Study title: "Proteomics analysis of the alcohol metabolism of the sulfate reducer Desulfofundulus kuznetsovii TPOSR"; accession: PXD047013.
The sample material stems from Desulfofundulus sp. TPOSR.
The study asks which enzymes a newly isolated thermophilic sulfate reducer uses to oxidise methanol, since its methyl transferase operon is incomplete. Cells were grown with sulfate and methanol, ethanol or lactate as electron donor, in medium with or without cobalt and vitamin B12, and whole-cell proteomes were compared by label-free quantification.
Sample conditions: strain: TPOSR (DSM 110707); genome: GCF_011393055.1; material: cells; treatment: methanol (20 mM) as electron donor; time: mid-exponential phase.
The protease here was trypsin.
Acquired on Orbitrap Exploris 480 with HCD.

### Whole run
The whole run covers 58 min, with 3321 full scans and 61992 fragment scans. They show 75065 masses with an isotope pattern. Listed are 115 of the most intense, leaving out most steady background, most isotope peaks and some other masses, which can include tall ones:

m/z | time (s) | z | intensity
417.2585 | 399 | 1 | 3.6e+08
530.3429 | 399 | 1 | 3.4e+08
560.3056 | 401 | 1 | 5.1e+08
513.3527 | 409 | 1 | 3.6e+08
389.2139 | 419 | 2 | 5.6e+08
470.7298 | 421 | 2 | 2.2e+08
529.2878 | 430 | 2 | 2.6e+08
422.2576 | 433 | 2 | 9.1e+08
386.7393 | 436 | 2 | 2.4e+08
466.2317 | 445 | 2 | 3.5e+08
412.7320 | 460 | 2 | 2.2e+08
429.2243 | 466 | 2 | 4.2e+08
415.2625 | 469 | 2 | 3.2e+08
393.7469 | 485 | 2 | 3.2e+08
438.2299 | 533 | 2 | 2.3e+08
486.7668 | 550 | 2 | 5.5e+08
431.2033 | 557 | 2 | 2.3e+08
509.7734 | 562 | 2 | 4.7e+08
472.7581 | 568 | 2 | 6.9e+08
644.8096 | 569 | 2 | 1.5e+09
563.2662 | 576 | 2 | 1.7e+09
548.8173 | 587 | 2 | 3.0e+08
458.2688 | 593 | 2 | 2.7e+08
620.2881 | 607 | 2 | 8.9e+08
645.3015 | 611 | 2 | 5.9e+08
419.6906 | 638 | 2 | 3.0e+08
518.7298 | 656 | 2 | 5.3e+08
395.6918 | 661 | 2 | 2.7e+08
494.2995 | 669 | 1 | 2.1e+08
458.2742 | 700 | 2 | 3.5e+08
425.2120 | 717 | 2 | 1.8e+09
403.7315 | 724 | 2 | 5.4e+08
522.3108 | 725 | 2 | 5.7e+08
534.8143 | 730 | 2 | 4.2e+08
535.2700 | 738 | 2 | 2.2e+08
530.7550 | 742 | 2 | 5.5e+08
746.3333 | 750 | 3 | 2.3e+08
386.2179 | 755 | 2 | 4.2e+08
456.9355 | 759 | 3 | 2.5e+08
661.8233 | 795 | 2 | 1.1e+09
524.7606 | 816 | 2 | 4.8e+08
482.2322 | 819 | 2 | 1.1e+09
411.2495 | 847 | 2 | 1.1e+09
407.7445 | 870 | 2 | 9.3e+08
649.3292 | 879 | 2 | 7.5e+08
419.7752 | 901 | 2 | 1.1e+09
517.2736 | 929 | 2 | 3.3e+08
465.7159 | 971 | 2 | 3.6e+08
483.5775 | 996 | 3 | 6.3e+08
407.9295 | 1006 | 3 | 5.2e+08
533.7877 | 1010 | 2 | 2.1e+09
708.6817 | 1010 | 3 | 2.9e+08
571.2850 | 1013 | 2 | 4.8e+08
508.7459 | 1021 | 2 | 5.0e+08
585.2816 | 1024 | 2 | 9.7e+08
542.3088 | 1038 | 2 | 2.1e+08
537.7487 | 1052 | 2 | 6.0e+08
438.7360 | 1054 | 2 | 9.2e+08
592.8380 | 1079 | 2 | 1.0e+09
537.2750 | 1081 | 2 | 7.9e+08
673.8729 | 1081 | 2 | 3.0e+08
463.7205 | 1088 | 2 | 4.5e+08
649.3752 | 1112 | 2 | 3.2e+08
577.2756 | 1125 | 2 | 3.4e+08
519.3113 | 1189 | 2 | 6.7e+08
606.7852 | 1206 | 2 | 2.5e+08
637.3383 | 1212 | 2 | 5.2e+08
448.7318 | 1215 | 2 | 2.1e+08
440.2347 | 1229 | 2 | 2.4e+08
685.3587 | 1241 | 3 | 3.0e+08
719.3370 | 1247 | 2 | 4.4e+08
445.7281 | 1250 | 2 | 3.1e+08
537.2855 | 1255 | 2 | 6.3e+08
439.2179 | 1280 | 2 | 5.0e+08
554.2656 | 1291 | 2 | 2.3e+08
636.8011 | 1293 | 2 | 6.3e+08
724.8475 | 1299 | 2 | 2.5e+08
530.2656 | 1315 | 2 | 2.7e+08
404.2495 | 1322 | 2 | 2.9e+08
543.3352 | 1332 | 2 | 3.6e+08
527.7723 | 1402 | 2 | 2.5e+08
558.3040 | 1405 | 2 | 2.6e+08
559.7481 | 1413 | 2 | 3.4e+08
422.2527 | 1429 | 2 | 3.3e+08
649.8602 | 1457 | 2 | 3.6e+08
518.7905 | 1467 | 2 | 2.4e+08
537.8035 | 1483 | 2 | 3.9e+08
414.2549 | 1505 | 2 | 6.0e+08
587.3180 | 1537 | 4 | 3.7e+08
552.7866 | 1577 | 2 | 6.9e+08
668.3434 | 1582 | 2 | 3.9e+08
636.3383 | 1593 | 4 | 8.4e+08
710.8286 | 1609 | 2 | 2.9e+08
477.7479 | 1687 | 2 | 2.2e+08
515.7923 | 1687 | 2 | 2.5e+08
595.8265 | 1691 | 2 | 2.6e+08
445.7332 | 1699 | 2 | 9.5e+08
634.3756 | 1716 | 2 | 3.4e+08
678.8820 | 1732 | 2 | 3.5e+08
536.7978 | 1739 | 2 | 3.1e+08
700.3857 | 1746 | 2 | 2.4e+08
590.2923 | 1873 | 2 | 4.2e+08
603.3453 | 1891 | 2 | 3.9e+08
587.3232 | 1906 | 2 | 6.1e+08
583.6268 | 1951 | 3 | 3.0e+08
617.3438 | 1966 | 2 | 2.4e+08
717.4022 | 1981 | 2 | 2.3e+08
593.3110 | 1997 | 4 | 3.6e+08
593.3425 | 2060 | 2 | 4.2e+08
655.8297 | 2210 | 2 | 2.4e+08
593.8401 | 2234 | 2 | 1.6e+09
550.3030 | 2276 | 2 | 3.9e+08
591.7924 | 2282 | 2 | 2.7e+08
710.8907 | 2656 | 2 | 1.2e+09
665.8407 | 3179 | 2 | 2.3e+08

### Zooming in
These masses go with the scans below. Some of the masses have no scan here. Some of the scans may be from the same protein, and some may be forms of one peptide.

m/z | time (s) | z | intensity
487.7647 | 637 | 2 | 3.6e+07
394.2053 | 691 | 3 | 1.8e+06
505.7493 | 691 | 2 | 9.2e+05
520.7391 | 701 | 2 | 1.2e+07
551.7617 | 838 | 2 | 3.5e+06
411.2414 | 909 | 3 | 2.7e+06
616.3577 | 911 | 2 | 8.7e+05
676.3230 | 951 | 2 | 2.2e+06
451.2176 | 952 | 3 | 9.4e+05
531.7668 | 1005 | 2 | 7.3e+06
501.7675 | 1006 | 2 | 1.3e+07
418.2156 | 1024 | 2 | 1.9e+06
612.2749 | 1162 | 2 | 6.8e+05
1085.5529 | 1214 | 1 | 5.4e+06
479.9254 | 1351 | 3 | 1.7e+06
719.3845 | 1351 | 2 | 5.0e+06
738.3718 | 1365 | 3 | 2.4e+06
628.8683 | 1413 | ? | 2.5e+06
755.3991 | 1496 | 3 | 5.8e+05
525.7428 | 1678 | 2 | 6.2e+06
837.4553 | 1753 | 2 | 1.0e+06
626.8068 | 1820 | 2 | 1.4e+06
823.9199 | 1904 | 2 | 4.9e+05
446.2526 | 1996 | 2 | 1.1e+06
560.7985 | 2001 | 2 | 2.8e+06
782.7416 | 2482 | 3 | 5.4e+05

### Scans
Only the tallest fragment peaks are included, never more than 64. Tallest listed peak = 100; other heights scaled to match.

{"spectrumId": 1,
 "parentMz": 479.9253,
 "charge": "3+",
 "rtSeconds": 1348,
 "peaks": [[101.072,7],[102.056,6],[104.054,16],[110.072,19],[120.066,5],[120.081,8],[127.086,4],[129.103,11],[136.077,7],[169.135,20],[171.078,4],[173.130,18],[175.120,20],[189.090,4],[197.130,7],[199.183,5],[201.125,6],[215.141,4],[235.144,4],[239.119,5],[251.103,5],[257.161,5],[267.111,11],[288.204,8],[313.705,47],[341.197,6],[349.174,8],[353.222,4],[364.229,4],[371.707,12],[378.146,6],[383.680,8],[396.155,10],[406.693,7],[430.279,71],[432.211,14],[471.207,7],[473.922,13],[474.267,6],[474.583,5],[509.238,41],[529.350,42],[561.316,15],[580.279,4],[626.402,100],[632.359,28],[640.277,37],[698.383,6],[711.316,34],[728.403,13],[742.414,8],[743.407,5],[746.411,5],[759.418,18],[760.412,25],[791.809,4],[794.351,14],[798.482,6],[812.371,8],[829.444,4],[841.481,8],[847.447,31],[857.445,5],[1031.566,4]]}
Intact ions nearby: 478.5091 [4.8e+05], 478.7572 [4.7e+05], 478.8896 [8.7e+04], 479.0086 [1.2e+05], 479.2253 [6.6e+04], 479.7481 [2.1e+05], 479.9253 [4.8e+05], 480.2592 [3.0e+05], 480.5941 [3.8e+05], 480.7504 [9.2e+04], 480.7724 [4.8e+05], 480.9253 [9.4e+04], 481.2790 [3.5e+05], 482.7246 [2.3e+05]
Rank 1: HEELMATPVGVVR, high, 99%
Protein: NADPH-dependent 2,4-dienoyl-CoA reductase, sulfur reductase (SAMN02745219_03268, A0A1M6LXL7, Desulfofundulus thermosubterraneus)
Marked peaks:
E immonium: 102.06
M immonium: 104.05
H immonium: 110.07
internal PV-28: 169.14
y1: 175.12
internal PV: 197.13
a2: 239.12
y2-17: 257.16
b2: 267.11
y6(2+): 313.71
internal PVGV: 353.22
y7(2+): 364.23
b3-18: 378.15
b3: 396.16
b7(2+): 406.69
y4: 430.28
p-18(3+): 473.92
b4: 509.24
y5: 529.35
y6: 626.40
b5: 640.28
b6: 711.32
b7-18: 794.35
y8: 798.48
b7: 812.37

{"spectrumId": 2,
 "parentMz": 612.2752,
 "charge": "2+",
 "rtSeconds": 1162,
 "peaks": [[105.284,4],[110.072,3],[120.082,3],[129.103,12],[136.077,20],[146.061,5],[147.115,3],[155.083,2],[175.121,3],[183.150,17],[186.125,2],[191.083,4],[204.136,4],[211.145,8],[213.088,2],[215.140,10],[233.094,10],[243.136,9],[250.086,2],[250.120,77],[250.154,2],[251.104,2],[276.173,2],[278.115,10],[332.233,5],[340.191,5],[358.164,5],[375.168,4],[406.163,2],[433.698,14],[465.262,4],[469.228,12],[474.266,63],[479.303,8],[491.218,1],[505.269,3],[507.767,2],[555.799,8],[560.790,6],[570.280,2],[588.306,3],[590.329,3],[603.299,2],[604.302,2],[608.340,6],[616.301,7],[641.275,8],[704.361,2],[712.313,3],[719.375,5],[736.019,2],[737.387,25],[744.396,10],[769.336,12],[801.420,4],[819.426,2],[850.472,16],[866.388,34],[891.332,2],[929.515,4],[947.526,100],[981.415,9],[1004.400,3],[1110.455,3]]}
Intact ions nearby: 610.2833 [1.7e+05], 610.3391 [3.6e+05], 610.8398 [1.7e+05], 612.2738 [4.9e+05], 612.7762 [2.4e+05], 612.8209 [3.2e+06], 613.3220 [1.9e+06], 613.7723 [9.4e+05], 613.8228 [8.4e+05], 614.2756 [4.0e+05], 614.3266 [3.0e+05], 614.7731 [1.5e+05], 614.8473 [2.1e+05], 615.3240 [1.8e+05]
Rank 1: IEDPGAGDYMR, high, 99%
Protein: Crotonobetainyl-CoA:carnitine CoA-transferase CaiB (SAMN02745219_00381, A0A1M6BBY9, Desulfofundulus thermosubterraneus)
Marked peaks:
Y immonium: 136.08
y1: 175.12
a2: 215.14
b2: 243.14
b3: 358.16
y8(2+): 433.70
y3: 469.23
y5: 641.28
y6: 712.31
y7: 769.34
y8: 866.39
y9: 981.42
y10: 1110.46

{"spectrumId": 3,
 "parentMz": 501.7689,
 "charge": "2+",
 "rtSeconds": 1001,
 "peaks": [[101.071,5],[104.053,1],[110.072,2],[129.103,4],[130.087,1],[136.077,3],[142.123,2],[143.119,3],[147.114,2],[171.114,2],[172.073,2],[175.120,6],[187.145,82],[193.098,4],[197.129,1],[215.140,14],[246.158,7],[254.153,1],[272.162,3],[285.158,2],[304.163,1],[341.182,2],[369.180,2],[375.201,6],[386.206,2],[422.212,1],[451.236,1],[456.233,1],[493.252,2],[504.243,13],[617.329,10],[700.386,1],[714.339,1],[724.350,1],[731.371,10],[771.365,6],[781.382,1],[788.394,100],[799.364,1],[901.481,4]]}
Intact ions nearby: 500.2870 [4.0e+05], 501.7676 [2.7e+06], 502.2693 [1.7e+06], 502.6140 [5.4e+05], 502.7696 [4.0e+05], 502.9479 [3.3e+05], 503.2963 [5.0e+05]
Rank 1: TLGNLEEAR, high, 99%
Protein: NADPH-dependent 2,4-dienoyl-CoA reductase, sulfur reductase (SAMN02745219_03268, A0A1M6LXL7, Desulfofundulus thermosubterraneus)
Marked peaks:
internal LG-28: 143.12
internal LG: 171.11
internal GN: 172.07
y1: 175.12
a2: 187.15
b2-18: 197.13
b2: 215.14
y2: 246.16
b3-18: 254.15
b3: 272.16
internal LGN: 285.16
b4-17: 369.18
y3: 375.20
b4: 386.21
p-17(2+): 493.25
y4: 504.24
y5: 617.33
y6-17: 714.34
y6: 731.37
y7-17: 771.37
y7: 788.39
y8: 901.48

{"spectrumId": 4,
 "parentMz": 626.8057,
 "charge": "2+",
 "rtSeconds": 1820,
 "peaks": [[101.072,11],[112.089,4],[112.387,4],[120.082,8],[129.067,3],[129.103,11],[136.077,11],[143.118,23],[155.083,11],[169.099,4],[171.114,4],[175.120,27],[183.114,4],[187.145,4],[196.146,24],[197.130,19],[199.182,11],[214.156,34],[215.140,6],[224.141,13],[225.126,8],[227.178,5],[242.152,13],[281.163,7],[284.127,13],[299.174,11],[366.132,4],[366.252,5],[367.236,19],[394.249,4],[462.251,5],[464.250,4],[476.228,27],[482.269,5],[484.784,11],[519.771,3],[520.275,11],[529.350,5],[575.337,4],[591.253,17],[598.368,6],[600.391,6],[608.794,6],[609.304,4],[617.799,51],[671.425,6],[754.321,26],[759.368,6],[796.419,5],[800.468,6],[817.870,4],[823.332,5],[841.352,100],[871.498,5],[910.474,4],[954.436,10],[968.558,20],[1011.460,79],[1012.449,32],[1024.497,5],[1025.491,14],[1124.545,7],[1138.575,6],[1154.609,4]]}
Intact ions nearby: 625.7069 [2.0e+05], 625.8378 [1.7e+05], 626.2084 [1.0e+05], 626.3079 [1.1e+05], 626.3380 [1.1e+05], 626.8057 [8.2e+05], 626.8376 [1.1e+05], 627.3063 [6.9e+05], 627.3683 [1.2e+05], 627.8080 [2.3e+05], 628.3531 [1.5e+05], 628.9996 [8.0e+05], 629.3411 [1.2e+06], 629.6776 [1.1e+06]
Rank 1: QLGISYDWDR, high, 99%
Protein: Leucine--tRNA ligase (leuS, A0A1M6FH36, Desulfofundulus thermosubterraneus)
Marked peaks:
a1: 101.07
R-17 immonium: 112.09
Y immonium: 136.08
internal LG-28: 143.12
internal LG: 171.11
y1: 175.12
a2: 214.16
b2-18: 224.14
b2-17: 225.13
b2: 242.15
b3-18: 281.16
b3: 299.17
internal SYD: 366.13
b4-18: 394.25
y3: 476.23
b5-17: 482.27
y4: 591.25
p-18(2+): 617.80
y5: 754.32
b7-18: 759.37
y6: 841.35
y7: 954.44
y8: 1011.46
y9: 1124.55

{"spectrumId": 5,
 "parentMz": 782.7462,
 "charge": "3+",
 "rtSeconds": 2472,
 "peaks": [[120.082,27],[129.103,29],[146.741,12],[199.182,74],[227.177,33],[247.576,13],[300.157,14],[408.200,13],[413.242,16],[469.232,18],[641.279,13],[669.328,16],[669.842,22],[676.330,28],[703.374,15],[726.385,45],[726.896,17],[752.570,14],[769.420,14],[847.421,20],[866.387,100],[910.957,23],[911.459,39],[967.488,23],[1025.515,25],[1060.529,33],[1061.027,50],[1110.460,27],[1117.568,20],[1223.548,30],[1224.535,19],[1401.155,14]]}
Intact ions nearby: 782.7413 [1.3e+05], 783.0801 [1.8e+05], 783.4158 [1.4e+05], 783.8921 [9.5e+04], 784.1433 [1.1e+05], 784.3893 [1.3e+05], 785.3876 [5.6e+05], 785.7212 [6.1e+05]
Relative to scan 2, this peptide measures about 1122.68 Da heavier. Shared peaks include that scan's y3, y5, y8 and y10.
Rank 1: ILADLGAEVLKIEDPGAGDYMR, fairly high, 90%
Protein: Crotonobetainyl-CoA:carnitine CoA-transferase CaiB (SAMN02745219_00381, A0A1M6BBY9, Desulfofundulus thermosubterraneus)
Marked peaks:
a2: 199.18
b2: 227.18
internal LAD: 300.16
b4: 413.24
y3: 469.23
y5: 641.28
y12(2+): 676.33
y8: 866.39
y17(2+): 910.96
y17(2+)+i: 911.46
y18(2+): 967.49
y20(2+): 1060.53
y20(2+)+i: 1061.03
y10: 1110.46
y11: 1223.55

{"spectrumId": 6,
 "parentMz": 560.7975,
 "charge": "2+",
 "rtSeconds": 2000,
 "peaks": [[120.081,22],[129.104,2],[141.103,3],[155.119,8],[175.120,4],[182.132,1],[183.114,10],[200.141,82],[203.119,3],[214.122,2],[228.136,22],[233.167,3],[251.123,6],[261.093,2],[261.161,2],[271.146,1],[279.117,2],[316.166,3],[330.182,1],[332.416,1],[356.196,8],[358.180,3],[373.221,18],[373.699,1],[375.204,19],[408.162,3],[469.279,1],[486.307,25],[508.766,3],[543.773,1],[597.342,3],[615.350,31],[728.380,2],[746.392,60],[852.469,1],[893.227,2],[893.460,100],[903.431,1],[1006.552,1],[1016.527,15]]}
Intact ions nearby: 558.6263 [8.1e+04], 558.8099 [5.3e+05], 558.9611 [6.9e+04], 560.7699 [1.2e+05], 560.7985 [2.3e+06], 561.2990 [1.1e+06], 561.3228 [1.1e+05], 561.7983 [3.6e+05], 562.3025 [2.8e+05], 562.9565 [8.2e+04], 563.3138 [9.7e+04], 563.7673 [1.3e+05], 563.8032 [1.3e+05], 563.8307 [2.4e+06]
Rank 1: NLFMELPTR, high, 99%
Protein: Crotonobetainyl-CoA:carnitine CoA-transferase CaiB (SAMN02745219_00381, A0A1M6BBY9, Desulfofundulus thermosubterraneus)
Marked peaks:
F immonium: 120.08
y1: 175.12
a2: 200.14
b2: 228.14
internal LF-28: 233.17
internal FM-28: 251.12
internal ME: 261.09
internal LF: 261.16
internal FM: 279.12
y3-17: 356.20
b3-17: 358.18
y3: 373.22
y6(2+): 373.70
b3: 375.20
internal FME: 408.16
y4-17: 469.28
y4: 486.31
y5-18: 597.34
y5: 615.35
y6-18: 728.38
y6: 746.39
y7: 893.46
y8: 1006.55

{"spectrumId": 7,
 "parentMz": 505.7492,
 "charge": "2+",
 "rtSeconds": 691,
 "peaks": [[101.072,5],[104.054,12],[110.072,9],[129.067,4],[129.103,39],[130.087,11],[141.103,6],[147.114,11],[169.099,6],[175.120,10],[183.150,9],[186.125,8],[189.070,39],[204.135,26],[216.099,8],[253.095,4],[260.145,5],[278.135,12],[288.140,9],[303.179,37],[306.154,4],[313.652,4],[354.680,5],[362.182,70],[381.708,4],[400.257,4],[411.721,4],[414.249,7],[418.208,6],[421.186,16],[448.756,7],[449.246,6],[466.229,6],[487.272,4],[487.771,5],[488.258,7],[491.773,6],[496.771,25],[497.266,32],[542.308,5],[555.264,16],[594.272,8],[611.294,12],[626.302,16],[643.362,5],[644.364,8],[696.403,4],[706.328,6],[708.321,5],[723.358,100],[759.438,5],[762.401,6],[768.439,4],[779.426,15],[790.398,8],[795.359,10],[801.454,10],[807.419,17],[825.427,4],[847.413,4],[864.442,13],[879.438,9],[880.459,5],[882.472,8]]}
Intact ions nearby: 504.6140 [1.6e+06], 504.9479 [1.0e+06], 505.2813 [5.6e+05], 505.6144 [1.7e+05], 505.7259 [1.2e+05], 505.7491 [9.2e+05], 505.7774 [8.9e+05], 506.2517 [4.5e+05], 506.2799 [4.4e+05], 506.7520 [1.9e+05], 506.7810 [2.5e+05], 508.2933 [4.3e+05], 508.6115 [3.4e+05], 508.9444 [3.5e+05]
Rank 1: MGVPAHDQR, high, 99%
Protein: Leucine--tRNA ligase (leuS, A0A1M6FH36, Desulfofundulus thermosubterraneus)
Marked peaks:
Q immonium: 101.07
M immonium: 104.05
H immonium: 110.07
internal PA-28: 141.10
internal PA: 169.10
y1: 175.12
b2: 189.07
internal HD: 253.10
a3: 260.15
y4(2+): 278.14
b3: 288.14
y2: 303.18
y5(2+): 313.65
y6(2+): 362.18
y7(2+): 411.72
y3: 418.21
internal PAHD: 421.19
y4: 555.26
y5: 626.30
y6-17: 706.33
b7: 708.32
y6: 723.36
y8: 879.44

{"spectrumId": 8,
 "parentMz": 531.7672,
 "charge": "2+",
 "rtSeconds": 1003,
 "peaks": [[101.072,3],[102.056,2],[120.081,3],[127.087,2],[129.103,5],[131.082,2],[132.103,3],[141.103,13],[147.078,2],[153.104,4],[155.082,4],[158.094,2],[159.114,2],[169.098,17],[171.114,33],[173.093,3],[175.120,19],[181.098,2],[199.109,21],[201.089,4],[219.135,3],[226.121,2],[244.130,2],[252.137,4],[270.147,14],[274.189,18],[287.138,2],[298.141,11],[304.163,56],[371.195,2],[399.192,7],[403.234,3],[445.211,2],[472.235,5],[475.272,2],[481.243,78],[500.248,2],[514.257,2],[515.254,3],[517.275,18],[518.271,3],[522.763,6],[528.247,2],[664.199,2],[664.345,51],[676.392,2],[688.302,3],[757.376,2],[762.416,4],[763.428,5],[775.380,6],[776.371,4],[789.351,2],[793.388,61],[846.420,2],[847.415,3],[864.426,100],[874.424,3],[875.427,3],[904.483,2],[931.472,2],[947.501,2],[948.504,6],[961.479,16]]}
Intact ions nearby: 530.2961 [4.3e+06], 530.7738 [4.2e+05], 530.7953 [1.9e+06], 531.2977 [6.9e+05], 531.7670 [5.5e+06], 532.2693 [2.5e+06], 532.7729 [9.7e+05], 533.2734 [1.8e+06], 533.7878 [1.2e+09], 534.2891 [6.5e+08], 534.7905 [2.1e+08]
Rank 1: TPAEFNEVR, high, 99%
Protein: NADPH-dependent 2,4-dienoyl-CoA reductase, sulfur reductase (SAMN02745219_03268, A0A1M6LXL7, Desulfofundulus thermosubterraneus)
Marked peaks:
E immonium: 102.06
F immonium: 120.08
internal PA-28: 141.10
y1-17: 158.09
internal PA: 169.10
a2: 171.11
internal AE-28: 173.09
y1: 175.12
b2-18: 181.10
b2: 199.11
internal AE: 201.09
b3-18: 252.14
b3: 270.15
y2: 274.19
internal PAE: 298.14
a4: 371.20
b4: 399.19
y3: 403.23
internal PAEF: 445.21
y8-18(2+): 472.24
y8(2+): 481.24
y4-17: 500.25
y4: 517.28
p-18(2+): 522.76
b5-18: 528.25
y5: 664.35
internal PAEFNE: 688.30
y6-18: 775.38
b7: 789.35
y6: 793.39
y7-18: 846.42
y7: 864.43
y8: 961.48

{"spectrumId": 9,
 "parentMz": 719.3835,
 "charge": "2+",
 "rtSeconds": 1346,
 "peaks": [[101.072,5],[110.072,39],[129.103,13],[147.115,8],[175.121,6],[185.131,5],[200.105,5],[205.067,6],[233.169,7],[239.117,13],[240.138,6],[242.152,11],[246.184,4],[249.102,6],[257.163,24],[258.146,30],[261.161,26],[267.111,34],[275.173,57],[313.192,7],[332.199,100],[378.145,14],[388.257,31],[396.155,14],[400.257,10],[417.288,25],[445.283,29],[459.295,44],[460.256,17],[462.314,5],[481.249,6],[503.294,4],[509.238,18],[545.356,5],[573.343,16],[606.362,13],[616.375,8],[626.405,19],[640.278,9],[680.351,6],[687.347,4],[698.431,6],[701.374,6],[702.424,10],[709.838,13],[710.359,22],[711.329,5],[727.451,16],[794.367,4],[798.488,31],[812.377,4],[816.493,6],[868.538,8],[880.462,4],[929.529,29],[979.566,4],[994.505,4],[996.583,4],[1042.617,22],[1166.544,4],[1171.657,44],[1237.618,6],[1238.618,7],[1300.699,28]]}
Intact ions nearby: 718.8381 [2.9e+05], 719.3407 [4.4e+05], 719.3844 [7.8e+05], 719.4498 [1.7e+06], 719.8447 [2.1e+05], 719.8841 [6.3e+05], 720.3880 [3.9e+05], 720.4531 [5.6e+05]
The same neutral mass as scan 1, in a different charge state and at about the same time. Shared peaks include that scan's b2, b3, b4, b5, y1, y6 and y8.
Rank 1: HEELMATPVGVVR, high, 99%
Protein: NADPH-dependent 2,4-dienoyl-CoA reductase, sulfur reductase (SAMN02745219_03268, A0A1M6LXL7, Desulfofundulus thermosubterraneus)
Marked peaks:
H immonium: 110.07
y1: 175.12
a2: 239.12
b2-18: 249.10
y2-17: 257.16
b2: 267.11
b3-18: 378.15
b3: 396.16
b4: 509.24
y6: 626.41
b5: 640.28
y7: 727.45
y8: 798.49
y9: 929.53
y10: 1042.62
y11: 1171.66
y12: 1300.70

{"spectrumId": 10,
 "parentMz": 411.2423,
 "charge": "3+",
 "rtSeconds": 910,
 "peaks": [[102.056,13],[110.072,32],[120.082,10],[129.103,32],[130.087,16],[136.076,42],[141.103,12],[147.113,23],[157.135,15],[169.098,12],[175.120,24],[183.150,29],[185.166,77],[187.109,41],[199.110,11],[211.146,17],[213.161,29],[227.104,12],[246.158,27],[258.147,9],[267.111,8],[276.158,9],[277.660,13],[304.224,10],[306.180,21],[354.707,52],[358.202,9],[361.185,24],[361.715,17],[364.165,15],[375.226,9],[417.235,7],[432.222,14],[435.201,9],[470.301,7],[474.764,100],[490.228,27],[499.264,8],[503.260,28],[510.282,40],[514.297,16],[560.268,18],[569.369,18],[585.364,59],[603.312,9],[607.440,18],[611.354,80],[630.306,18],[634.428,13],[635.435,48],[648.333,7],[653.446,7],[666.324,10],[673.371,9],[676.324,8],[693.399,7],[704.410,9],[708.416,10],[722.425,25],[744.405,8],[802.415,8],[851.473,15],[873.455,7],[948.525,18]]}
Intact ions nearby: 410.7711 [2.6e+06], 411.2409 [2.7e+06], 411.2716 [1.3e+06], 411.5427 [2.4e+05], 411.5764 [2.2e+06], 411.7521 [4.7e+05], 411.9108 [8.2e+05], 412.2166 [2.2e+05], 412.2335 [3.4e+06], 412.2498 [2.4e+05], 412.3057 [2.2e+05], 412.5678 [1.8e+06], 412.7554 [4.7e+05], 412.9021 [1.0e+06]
Rank 1: VLAPEHPLVEK, high, 99%
Protein: Leucine--tRNA ligase (leuS, A0A1M6FH36, Desulfofundulus thermosubterraneus)
Marked peaks:
E immonium: 102.06
H immonium: 110.07
y1-18: 129.10
y1-17: 130.09
y1: 147.11
a2: 185.17
b2: 213.16
y2-18: 258.15
y2: 276.16
y3-17: 358.20
y6(2+): 361.72
internal PEH: 364.17
y3: 375.23
y7-18(2+): 417.24
internal APEH: 435.20
y4-18: 470.30
y8(2+): 474.76
y9(2+): 510.28
y5: 585.36
internal PEHPLV: 673.37
y6-18: 704.41
y6: 722.43
b7: 744.41
y7: 851.47
y8: 948.53

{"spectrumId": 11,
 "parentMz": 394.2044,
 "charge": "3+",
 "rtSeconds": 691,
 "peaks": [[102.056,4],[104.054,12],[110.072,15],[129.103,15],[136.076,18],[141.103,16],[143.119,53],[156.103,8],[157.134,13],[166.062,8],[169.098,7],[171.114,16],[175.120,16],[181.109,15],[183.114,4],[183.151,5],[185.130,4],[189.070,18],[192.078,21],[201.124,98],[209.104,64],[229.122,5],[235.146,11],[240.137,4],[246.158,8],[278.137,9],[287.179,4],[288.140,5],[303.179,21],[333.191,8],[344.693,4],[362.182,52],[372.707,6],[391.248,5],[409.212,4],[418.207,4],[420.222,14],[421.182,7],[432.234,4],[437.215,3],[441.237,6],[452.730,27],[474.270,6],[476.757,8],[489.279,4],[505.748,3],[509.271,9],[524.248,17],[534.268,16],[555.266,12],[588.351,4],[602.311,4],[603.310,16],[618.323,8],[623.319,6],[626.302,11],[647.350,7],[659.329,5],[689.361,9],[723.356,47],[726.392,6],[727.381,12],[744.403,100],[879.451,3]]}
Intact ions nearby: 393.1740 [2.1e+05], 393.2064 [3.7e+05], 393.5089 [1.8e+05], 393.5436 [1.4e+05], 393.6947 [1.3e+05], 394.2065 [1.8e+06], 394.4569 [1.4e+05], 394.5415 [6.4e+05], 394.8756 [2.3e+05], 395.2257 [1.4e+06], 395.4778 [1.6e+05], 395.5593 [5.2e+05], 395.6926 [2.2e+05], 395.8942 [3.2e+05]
Relative to scan 7, the neutral mass is about 170.11 Da heavier. The two peak together, so the shorter may have broken off the longer in the ion source. Shared peaks include that scan's y2, y3, y4, y4(2+), y5, y6, y6(2+) and y8.
Rank 1: AVMGVPAHDQR, high, 99%
Protein: Leucine--tRNA ligase (leuS, A0A1M6FH36, Desulfofundulus thermosubterraneus)
Marked peaks:
M immonium: 104.05
H immonium: 110.07
a2: 143.12
b2: 171.11
y1: 175.12
y4(2+): 278.14
internal VMG: 288.14
y2: 303.18
y6(2+): 362.18
y3: 418.21
internal PAHD: 421.18
y9(2+): 505.75
y4: 555.27
y5: 626.30
y6: 723.36
y8: 879.45

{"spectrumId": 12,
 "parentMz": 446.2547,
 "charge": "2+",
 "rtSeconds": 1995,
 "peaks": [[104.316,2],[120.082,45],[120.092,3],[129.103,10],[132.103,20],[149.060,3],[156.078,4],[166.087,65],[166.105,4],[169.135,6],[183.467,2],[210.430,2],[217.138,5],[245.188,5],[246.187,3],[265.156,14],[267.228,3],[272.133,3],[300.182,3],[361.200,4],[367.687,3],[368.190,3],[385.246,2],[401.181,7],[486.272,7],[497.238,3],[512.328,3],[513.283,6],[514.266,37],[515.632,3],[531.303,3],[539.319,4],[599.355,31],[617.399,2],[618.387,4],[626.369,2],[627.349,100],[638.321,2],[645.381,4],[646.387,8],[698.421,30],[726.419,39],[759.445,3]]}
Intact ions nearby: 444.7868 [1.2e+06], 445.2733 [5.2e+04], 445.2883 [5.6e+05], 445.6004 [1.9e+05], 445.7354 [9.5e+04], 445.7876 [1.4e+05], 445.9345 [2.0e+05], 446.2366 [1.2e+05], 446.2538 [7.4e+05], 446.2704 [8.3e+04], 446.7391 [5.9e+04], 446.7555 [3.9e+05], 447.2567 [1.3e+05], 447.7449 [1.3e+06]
Rank 1: DREIIVF, high, 98%
Protein: NADPH-dependent 2,4-dienoyl-CoA reductase, sulfur reductase (SAMN02745219_03268, A0A1M6LXL7, Desulfofundulus thermosubterraneus)
Marked peaks:
F immonium: 120.08
y1: 166.09
y2: 265.16
b2: 272.13
b3: 401.18
a4: 486.27
b4-17: 497.24
b4: 514.27
a5: 599.36
b5: 627.35
a6: 698.42
b6: 726.42
y6-17: 759.45

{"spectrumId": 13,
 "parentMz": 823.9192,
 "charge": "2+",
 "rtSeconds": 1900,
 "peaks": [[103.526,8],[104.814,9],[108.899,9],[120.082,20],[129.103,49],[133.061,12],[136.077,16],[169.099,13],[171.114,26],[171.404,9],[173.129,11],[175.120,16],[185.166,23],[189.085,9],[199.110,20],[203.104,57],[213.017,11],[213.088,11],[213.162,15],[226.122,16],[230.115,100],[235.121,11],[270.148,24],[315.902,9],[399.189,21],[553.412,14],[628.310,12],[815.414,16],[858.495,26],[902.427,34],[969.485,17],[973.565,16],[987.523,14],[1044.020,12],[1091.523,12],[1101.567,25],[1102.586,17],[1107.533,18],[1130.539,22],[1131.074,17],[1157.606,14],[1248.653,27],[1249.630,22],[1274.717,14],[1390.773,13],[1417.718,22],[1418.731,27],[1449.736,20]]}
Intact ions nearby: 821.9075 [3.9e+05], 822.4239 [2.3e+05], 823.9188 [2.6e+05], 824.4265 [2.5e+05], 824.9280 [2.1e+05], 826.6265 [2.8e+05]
Compared with scan 8, the neutral mass is about 584.30 Da heavier. Shared peaks include that scan's b2, b3 and b4. Shifted by that mass: that scan's y2 to 858.50 (y7 here), y3 to 987.52 (y8 here), y4 to 1101.57 (y9 here), y5 to 1248.65 (y10 here).
Rank 1: TPAEFNEVRLPYPN, high, 99%
Protein: NADPH-dependent 2,4-dienoyl-CoA reductase, sulfur reductase (SAMN02745219_03268, A0A1M6LXL7, Desulfofundulus thermosubterraneus)
Marked peaks:
F immonium: 120.08
y1: 133.06
Y immonium: 136.08
internal PA: 169.10
a2: 171.11
b2: 199.11
y2-17: 213.09
y2: 230.12
b3: 270.15
b4: 399.19
p-17(2+): 815.41
y7: 858.50
y8: 987.52
y9: 1101.57
b10: 1157.61
y10: 1248.65
b12: 1417.72
b12+i: 1418.73

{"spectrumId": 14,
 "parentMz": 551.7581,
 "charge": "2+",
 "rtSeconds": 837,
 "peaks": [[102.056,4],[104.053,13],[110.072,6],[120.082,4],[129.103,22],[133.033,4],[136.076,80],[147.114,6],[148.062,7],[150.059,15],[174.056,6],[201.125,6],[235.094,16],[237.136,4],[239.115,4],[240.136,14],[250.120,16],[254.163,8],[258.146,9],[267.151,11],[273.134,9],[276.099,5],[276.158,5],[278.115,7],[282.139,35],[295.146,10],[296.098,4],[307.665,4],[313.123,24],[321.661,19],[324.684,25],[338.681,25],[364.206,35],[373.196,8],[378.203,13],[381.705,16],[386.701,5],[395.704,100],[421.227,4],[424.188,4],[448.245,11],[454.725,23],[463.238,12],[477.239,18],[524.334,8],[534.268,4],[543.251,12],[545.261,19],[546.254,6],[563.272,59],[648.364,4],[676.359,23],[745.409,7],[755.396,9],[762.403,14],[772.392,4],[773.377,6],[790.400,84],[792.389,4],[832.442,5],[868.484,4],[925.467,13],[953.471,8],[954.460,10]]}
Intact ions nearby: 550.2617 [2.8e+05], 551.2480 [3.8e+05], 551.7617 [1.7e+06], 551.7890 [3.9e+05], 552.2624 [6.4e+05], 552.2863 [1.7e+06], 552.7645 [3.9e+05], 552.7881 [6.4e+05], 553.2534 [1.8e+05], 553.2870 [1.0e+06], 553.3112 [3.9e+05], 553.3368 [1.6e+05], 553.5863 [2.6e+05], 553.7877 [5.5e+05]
Rank 1: RPGHDINYM, fairly high, 90%
Protein: Crotonobetainyl-CoA:carnitine CoA-transferase CaiB (SAMN02745219_00381, A0A1M6BBY9, Desulfofundulus thermosubterraneus)
Marked peaks:
M immonium: 104.05
H immonium: 110.07
Y immonium: 136.08
y1: 150.06
b2-17: 237.14
internal NY-28: 250.12
b2: 254.16
b5-18(2+): 273.13
internal NY: 278.12
b5(2+): 282.14
y2: 313.12
b6(2+): 338.68
b7-18(2+): 386.70
b7(2+): 395.70
b4: 448.25
b8(2+): 477.24
p-17(2+): 543.25
b5-18: 545.26
b5: 563.27
a6: 648.36
b6: 676.36
a7: 762.40
b7-18: 772.39
b7-17: 773.38
b7: 790.40
a8: 925.47
b8: 953.47

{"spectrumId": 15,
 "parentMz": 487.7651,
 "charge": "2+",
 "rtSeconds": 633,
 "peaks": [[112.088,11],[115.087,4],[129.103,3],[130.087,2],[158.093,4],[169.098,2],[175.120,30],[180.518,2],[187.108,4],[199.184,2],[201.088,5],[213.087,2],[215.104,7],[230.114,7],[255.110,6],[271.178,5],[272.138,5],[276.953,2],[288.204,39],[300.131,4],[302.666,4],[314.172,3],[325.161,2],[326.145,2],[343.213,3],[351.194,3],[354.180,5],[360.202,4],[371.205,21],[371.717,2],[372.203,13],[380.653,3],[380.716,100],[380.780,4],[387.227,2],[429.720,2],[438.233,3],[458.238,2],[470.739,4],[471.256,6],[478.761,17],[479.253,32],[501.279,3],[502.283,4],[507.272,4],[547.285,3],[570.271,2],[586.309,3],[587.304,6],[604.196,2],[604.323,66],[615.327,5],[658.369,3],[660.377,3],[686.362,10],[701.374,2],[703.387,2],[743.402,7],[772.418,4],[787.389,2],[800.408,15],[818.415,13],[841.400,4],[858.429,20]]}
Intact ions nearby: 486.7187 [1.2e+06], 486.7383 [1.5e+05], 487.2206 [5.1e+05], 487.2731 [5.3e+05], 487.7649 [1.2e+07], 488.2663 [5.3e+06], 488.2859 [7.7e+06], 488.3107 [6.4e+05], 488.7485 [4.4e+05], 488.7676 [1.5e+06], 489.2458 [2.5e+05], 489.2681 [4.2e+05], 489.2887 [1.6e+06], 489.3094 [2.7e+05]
Rank 1: VDRPFANR, high, 99%
Protein: Single-stranded DNA-binding protein (SAMN02745219_00812, A0A1M6D4A4, Desulfofundulus thermosubterraneus)
Marked peaks:
R-17 immonium: 112.09
y1-17: 158.09
y1: 175.12
a2: 187.11
b2: 215.10
y2-17: 272.14
y5(2+): 302.67
a3: 343.21
b3-17: 354.18
y3: 360.20
b3: 371.21
y6-17(2+): 372.20
y6(2+): 380.72
y7-17(2+): 429.72
y7(2+): 438.23
p-18(2+): 478.76
p-17(2+): 479.25
y4: 507.27
y5-17: 587.30
y5: 604.32
b5: 615.33
a6: 658.37
b6: 686.36
y6-17: 743.40
a7: 772.42
b7: 800.41
y7-17: 858.43

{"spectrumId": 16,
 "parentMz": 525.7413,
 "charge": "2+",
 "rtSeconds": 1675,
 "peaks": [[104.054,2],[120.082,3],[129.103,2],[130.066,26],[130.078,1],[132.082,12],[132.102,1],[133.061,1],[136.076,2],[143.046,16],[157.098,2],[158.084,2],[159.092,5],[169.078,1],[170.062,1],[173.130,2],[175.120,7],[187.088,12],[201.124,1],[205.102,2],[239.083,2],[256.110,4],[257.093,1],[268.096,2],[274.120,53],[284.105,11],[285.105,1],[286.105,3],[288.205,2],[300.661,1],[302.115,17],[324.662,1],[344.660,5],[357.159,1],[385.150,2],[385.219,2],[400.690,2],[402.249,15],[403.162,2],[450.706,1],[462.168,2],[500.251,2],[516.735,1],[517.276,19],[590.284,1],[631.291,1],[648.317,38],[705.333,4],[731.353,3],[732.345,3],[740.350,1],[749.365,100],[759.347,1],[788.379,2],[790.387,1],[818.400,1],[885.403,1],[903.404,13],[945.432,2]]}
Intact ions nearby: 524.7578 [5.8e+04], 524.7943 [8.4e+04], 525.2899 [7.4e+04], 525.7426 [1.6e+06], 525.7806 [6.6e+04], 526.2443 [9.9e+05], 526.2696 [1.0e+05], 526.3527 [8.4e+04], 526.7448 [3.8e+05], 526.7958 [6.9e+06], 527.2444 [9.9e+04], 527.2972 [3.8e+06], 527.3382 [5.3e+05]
Rank 1: DWTMDNIR, high, 99%
Protein: Leucine--tRNA ligase (leuS, A0A1M6FH36, Desulfofundulus thermosubterraneus)
Marked peaks:
M immonium: 104.05
W immonium: 159.09
y1: 175.12
a2: 274.12
b2-18: 284.11
y2: 288.21
b2: 302.12
y5(2+): 324.66
b3-18: 385.15
y3-17: 385.22
y3: 402.25
b3: 403.16
internal TMDN: 462.17
y4-17: 500.25
p-18(2+): 516.74
y4: 517.28
y5-17: 631.29
y5: 648.32
y6-18: 731.35
y6-17: 732.35
y6: 749.37

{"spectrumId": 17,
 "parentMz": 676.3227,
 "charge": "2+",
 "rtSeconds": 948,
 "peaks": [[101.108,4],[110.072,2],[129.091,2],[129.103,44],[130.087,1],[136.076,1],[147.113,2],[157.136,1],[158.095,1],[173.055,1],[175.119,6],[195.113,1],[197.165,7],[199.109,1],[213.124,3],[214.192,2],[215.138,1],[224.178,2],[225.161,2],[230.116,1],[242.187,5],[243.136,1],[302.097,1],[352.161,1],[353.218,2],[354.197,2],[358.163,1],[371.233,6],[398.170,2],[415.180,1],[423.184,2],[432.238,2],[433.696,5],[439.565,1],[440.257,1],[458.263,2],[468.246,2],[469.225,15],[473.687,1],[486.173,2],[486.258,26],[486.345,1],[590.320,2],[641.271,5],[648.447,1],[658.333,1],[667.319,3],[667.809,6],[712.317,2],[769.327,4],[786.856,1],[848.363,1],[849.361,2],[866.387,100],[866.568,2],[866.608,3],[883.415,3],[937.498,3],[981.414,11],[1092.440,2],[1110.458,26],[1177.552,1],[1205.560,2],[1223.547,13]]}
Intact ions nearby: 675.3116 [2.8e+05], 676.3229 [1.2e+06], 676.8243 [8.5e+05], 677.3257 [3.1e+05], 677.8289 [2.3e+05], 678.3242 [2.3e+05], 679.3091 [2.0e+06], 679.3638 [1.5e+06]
Against scan 2, the neutral mass is about 128.10 Da heavier. The peaks in common include that scan's y3, y5, y6, y7, y8, y8(2+), y9 and y10. Shifted by that mass: that scan's b2 to 371.23 (b3 here), b3 to 486.26 (b4 here).
Rank 1: KIEDPGAGDYMR, high, 99%
Protein: Crotonobetainyl-CoA:carnitine CoA-transferase CaiB (SAMN02745219_00381, A0A1M6BBY9, Desulfofundulus thermosubterraneus)
Marked peaks:
a1: 101.11
Y immonium: 136.08
y1-17: 158.10
internal GD: 173.06
y1: 175.12
a2: 214.19
b2-18: 224.18
b2-17: 225.16
b2: 242.19
internal IE: 243.14
b3-18: 353.22
b3-17: 354.20
internal IED: 358.16
b3: 371.23
internal PGAGD: 398.17
y8(2+): 433.70
a4: 458.26
b4-18: 468.25
y3: 469.23
b4: 486.26
y5: 641.27
p-18(2+): 667.32
p-17(2+): 667.81
y6: 712.32
y7: 769.33
y8-18: 848.36
y8-17: 849.36
y8: 866.39
b9: 883.42
y9: 981.41
y10-18: 1092.44
y10: 1110.46
y11: 1223.55

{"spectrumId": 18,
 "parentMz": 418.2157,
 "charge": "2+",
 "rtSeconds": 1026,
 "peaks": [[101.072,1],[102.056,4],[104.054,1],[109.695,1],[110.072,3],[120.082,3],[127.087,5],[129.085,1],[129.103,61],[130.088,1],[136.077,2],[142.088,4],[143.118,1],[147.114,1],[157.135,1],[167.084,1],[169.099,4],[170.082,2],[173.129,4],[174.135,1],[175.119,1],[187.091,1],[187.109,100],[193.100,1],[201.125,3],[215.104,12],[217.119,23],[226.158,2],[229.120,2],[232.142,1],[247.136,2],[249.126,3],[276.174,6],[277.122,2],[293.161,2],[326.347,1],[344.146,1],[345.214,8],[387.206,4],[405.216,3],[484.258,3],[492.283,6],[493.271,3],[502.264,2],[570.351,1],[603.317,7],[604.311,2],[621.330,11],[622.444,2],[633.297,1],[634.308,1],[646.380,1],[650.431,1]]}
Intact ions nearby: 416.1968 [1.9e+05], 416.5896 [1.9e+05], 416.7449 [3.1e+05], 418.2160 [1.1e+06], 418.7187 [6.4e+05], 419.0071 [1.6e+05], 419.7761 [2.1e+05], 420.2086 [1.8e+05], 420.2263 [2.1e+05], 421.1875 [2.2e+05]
Rank 1: DVEFKPT, fairly high, 90%
Protein: Leucine--tRNA ligase (leuS, A0A1M6FH36, Desulfofundulus thermosubterraneus)
Marked peaks:
y1-18: 102.06
F immonium: 120.08
a2: 187.11
internal VE-28: 201.13
b2: 215.10
y2: 217.12
internal KP: 226.16
internal VE: 229.12
internal FK: 276.17
b3: 344.15
y3: 345.21
internal EFK-18: 387.21
internal EFK: 405.22
y4: 492.28
y5-18: 603.32
y5: 621.33

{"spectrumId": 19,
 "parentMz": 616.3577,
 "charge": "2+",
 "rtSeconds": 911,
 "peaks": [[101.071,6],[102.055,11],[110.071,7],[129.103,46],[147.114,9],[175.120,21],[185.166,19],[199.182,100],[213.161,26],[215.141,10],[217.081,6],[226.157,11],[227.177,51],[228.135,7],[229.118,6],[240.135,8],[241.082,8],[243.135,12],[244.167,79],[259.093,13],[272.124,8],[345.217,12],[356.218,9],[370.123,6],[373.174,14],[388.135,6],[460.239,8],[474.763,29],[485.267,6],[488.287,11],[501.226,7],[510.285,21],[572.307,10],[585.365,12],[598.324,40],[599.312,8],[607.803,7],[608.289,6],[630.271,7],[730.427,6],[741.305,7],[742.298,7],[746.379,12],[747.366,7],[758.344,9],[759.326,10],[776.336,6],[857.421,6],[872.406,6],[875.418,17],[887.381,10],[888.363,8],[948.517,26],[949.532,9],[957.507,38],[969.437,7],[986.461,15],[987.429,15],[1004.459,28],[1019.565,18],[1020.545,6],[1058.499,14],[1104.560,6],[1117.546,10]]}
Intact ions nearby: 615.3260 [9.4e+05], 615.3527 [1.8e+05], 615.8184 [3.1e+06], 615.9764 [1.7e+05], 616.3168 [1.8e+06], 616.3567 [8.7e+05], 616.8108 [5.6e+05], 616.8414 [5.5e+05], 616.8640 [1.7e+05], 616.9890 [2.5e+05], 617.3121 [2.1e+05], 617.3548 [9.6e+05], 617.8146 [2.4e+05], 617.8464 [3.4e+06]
The same neutral mass as scan 10, at another charge and at about the same time. Shared peaks include that scan's b2, y1, y5, y8 and y8(2+).
Rank 1: VLAPEHPLVEK, high, 98%
Protein: Leucine--tRNA ligase (leuS, A0A1M6FH36, Desulfofundulus thermosubterraneus)
Marked peaks:
E immonium: 102.06
H immonium: 110.07
y1-18: 129.10
y1: 147.11
a2: 185.17
b2: 213.16
y8(2+): 474.76
y5: 585.37
y8: 948.52
y9: 1019.57

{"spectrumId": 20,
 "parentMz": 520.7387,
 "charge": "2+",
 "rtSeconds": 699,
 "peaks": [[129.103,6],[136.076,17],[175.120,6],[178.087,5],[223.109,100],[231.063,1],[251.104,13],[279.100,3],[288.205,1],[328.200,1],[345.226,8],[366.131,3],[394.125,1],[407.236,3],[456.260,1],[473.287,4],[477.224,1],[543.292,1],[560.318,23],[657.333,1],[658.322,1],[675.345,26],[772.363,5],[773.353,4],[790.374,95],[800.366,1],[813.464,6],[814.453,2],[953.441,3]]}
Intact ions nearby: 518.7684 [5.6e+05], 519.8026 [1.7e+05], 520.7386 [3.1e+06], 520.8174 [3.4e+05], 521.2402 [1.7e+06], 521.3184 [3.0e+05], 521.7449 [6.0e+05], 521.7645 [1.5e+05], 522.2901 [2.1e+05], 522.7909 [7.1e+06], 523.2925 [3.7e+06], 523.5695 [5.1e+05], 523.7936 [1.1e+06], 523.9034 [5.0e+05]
Rank 1: SYDDSQGIR, high, 99%
Protein: Single-stranded DNA-binding protein (SAMN02745219_00812, A0A1M6D4A4, Desulfofundulus thermosubterraneus)
Marked peaks:
Y immonium: 136.08
y1: 175.12
a2: 223.11
internal DD: 231.06
b2: 251.10
internal YD: 279.10
y2: 288.21
y3-17: 328.20
y3: 345.23
b3: 366.13
internal YDD: 394.13
y4-17: 456.26
y4: 473.29
y8(2+): 477.22
y5-17: 543.29
y5: 560.32
y6-18: 657.33
y6-17: 658.32
y6: 675.35
y7-18: 772.36
y7-17: 773.35
y7: 790.37
y8: 953.44

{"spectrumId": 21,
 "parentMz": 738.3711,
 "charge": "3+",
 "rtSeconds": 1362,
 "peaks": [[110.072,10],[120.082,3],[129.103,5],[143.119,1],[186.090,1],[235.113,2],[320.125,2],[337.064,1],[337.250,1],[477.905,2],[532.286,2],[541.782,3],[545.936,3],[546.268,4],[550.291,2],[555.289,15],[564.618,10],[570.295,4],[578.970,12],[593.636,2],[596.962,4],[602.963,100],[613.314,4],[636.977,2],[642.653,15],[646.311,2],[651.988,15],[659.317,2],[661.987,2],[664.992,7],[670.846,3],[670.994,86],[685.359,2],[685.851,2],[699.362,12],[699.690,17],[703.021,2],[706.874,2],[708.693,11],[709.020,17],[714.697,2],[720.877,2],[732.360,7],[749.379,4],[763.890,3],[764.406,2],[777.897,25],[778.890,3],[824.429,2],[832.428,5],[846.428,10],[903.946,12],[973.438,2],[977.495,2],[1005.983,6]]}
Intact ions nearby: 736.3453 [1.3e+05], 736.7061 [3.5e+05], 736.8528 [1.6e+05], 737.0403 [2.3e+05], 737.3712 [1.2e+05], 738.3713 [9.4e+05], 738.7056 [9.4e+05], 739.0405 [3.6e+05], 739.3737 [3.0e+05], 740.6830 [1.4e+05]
Rank 1: FLDRPREGQAAAGAGGHDFGLA, fairly high, 90%
Protein: Single-stranded DNA-binding protein (SAMN02745219_00812, A0A1M6D4A4, Desulfofundulus thermosubterraneus)
Marked peaks:
H immonium: 110.07
F immonium: 120.08
b4: 532.29
b9-17(2+): 541.78
b9(2+): 550.29
y19(3+): 613.31
y6: 659.32
b13(2+): 685.36
b14(2+): 720.88
p-18(3+): 732.36
b15(2+): 749.38
b16(2+): 777.90
b17(2+): 846.43
b18(2+): 903.95
b19(2+): 977.50
b20(2+): 1005.98

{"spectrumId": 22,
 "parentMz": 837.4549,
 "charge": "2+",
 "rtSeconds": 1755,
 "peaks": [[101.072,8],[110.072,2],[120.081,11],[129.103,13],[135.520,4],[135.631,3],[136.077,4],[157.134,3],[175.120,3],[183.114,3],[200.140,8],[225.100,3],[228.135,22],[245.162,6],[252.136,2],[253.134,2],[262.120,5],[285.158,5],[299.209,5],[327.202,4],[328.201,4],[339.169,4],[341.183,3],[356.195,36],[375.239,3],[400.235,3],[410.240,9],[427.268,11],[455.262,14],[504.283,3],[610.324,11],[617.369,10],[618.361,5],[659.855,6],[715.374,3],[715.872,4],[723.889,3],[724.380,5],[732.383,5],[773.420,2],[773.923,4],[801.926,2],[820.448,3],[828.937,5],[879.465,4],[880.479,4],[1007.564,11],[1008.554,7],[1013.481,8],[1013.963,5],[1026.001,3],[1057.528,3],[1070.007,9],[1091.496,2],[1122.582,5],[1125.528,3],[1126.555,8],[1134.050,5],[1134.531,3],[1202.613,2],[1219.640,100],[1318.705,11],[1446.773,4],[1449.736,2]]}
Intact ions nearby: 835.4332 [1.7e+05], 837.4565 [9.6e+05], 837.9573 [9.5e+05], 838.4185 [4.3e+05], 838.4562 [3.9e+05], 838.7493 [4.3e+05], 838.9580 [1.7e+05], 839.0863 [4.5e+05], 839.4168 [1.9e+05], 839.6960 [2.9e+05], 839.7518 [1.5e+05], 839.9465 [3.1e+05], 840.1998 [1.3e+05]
Rank 1: AGVQVPDKFDLELSR, high, 99%
Protein: nitrite reductase (cytochrome; ammonia-forming) (GFC01_16690, A0A6N7IW88, Desulfofundulus thermobenzoicus)
Marked peaks:
a2: 101.07
F immonium: 120.08
y1: 175.12
a3: 200.14
b3: 228.14
internal GVQ: 285.16
internal VQV: 327.20
a4: 328.20
b4-17: 339.17
internal PDK: 341.18
b4: 356.20
y3: 375.24
a5: 427.27
b5: 455.26
y4: 504.28
y10(2+): 610.32
y5: 617.37
y11(2+): 659.86
y6-17: 715.37
y12(2+): 723.89
y6: 732.38
y13(2+): 773.42
y13(2+)+i: 773.92
y14(2+): 801.93
p-17(2+): 828.94
y7: 879.47
y8: 1007.56
b10: 1057.53
y9: 1122.58
y10-17: 1202.61
y10: 1219.64
y11: 1318.71
y12: 1446.77

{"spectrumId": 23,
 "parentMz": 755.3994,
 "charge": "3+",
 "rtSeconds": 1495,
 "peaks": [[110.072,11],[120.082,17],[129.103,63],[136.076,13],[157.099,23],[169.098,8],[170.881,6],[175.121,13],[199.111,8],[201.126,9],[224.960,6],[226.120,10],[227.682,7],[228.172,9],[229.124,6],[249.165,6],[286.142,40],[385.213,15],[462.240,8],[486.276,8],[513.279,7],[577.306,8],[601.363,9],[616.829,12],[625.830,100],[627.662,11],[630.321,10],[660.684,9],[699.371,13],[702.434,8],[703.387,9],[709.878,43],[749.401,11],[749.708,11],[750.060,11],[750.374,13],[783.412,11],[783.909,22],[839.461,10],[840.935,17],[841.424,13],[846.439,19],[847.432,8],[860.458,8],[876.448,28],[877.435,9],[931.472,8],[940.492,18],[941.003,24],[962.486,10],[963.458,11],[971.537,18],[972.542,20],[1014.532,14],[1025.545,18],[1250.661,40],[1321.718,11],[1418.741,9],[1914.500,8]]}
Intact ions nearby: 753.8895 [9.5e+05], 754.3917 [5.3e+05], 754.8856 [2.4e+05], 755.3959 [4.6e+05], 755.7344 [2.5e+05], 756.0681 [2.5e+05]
Rank 1: GVEVKADFPAPGAGEHTAEILR, high, 99%
Protein: Crotonobetainyl-CoA:carnitine CoA-transferase CaiB (SAMN02745219_00381, A0A1M6BBY9, Desulfofundulus thermosubterraneus)
Marked peaks:
H immonium: 110.07
F immonium: 120.08
a2: 129.10
b2: 157.10
internal PA: 169.10
y1: 175.12
internal APG: 226.12
internal VK: 228.17
b3: 286.14
b4: 385.21
internal KADF: 462.24
y9(2+): 513.28
y11(2+): 577.31
y5: 601.36
y12-18(2+): 616.83
y12(2+): 625.83
b7: 699.37
y14(2+): 709.88
p-18(3+): 749.40
y15(2+): 783.41
y16(2+): 840.94
b8: 846.44
y17(2+): 876.45
y18-18(2+): 931.47
y18(2+): 940.49
b10: 1014.53
y9: 1025.55
y12: 1250.66
y13: 1321.72
y14: 1418.74

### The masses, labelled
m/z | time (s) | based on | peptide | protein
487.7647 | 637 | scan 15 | VDRPFANR | Single-stranded DNA-binding protein (A0A1M6D4A4)
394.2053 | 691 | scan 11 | AVMGVPAHDQR | leuS
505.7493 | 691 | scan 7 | MGVPAHDQR | leuS
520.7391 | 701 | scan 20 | SYDDSQGIR | Single-stranded DNA-binding protein (A0A1M6D4A4)
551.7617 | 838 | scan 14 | RPGHDINYM | Crotonobetainyl-CoA:carnitine CoA-transferase CaiB (A0A1M6BBY9)
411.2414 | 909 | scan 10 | VLAPEHPLVEK | leuS
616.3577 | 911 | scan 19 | VLAPEHPLVEK | leuS
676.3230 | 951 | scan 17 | KIEDPGAGDYMR | Crotonobetainyl-CoA:carnitine CoA-transferase CaiB (A0A1M6BBY9)
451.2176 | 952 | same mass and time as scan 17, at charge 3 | KIEDPGAGDYMR | Crotonobetainyl-CoA:carnitine CoA-transferase CaiB (A0A1M6BBY9)
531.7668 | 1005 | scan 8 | TPAEFNEVR | NADPH-dependent 2,4-dienoyl-CoA reductase, sulfur reductase (A0A1M6LXL7)
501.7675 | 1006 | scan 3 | TLGNLEEAR | NADPH-dependent 2,4-dienoyl-CoA reductase, sulfur reductase (A0A1M6LXL7)
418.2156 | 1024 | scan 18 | DVEFKPT | leuS
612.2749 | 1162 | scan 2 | IEDPGAGDYMR | Crotonobetainyl-CoA:carnitine CoA-transferase CaiB (A0A1M6BBY9)
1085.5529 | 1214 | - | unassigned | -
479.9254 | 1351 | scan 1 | HEELMATPVGVVR | NADPH-dependent 2,4-dienoyl-CoA reductase, sulfur reductase (A0A1M6LXL7)
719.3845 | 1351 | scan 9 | HEELMATPVGVVR | NADPH-dependent 2,4-dienoyl-CoA reductase, sulfur reductase (A0A1M6LXL7)
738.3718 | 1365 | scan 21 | FLDRPREGQAAAGAGGHDFGLA | Single-stranded DNA-binding protein (A0A1M6D4A4)
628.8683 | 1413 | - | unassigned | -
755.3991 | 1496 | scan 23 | GVEVKADFPAPGAGEHTAEILR | Crotonobetainyl-CoA:carnitine CoA-transferase CaiB (A0A1M6BBY9)
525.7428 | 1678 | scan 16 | DWTMDNIR | leuS
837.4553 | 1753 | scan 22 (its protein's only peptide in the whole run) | AGVQVPDKFDLELSR | nitrite reductase (cytochrome; ammonia-forming) (A0A6N7IW88) (rests on one peptide)
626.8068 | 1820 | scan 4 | QLGISYDWDR | leuS
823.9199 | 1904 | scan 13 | TPAEFNEVRLPYPN | NADPH-dependent 2,4-dienoyl-CoA reductase, sulfur reductase (A0A1M6LXL7)
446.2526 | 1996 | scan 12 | DREIIVF | NADPH-dependent 2,4-dienoyl-CoA reductase, sulfur reductase (A0A1M6LXL7)
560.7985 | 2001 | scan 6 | NLFMELPTR | Crotonobetainyl-CoA:carnitine CoA-transferase CaiB (A0A1M6BBY9)
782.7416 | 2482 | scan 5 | ILADLGAEVLKIEDPGAGDYMR | Crotonobetainyl-CoA:carnitine CoA-transferase CaiB (A0A1M6BBY9)

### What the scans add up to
- Scans 1, 3, 8, 9, 12 and 13: 5 peptides of NADPH-dependent 2,4-dienoyl-CoA reductase, sulfur reductase (SAMN02745219_03268, A0A1M6LXL7, Desulfofundulus thermosubterraneus). These scans cover residues 60-72, 142-150, 488-501 and 520-526 of its 569 residues.
- Scans 2, 5, 6, 14, 17 and 23: 6 peptides of Crotonobetainyl-CoA:carnitine CoA-transferase CaiB (SAMN02745219_00381, A0A1M6BBY9, Desulfofundulus thermosubterraneus). These scans cover residues 25-46, 135-143, 325-333 and 348-369 of its 388 residues.
- Scans 4, 7, 10, 11, 16, 18 and 19: 6 peptides of Leucine--tRNA ligase (leuS, A0A1M6FH36, Desulfofundulus thermosubterraneus). These scans cover residues 149-156, 164-173, 310-320, 387-397 and 511-517 of its 876 residues.
- Scans 15, 20 and 21: 3 peptides of Single-stranded DNA-binding protein (SAMN02745219_00812, A0A1M6D4A4, Desulfofundulus thermosubterraneus). These scans cover residues 33-40, 81-89 and 102-123 of its 139 residues.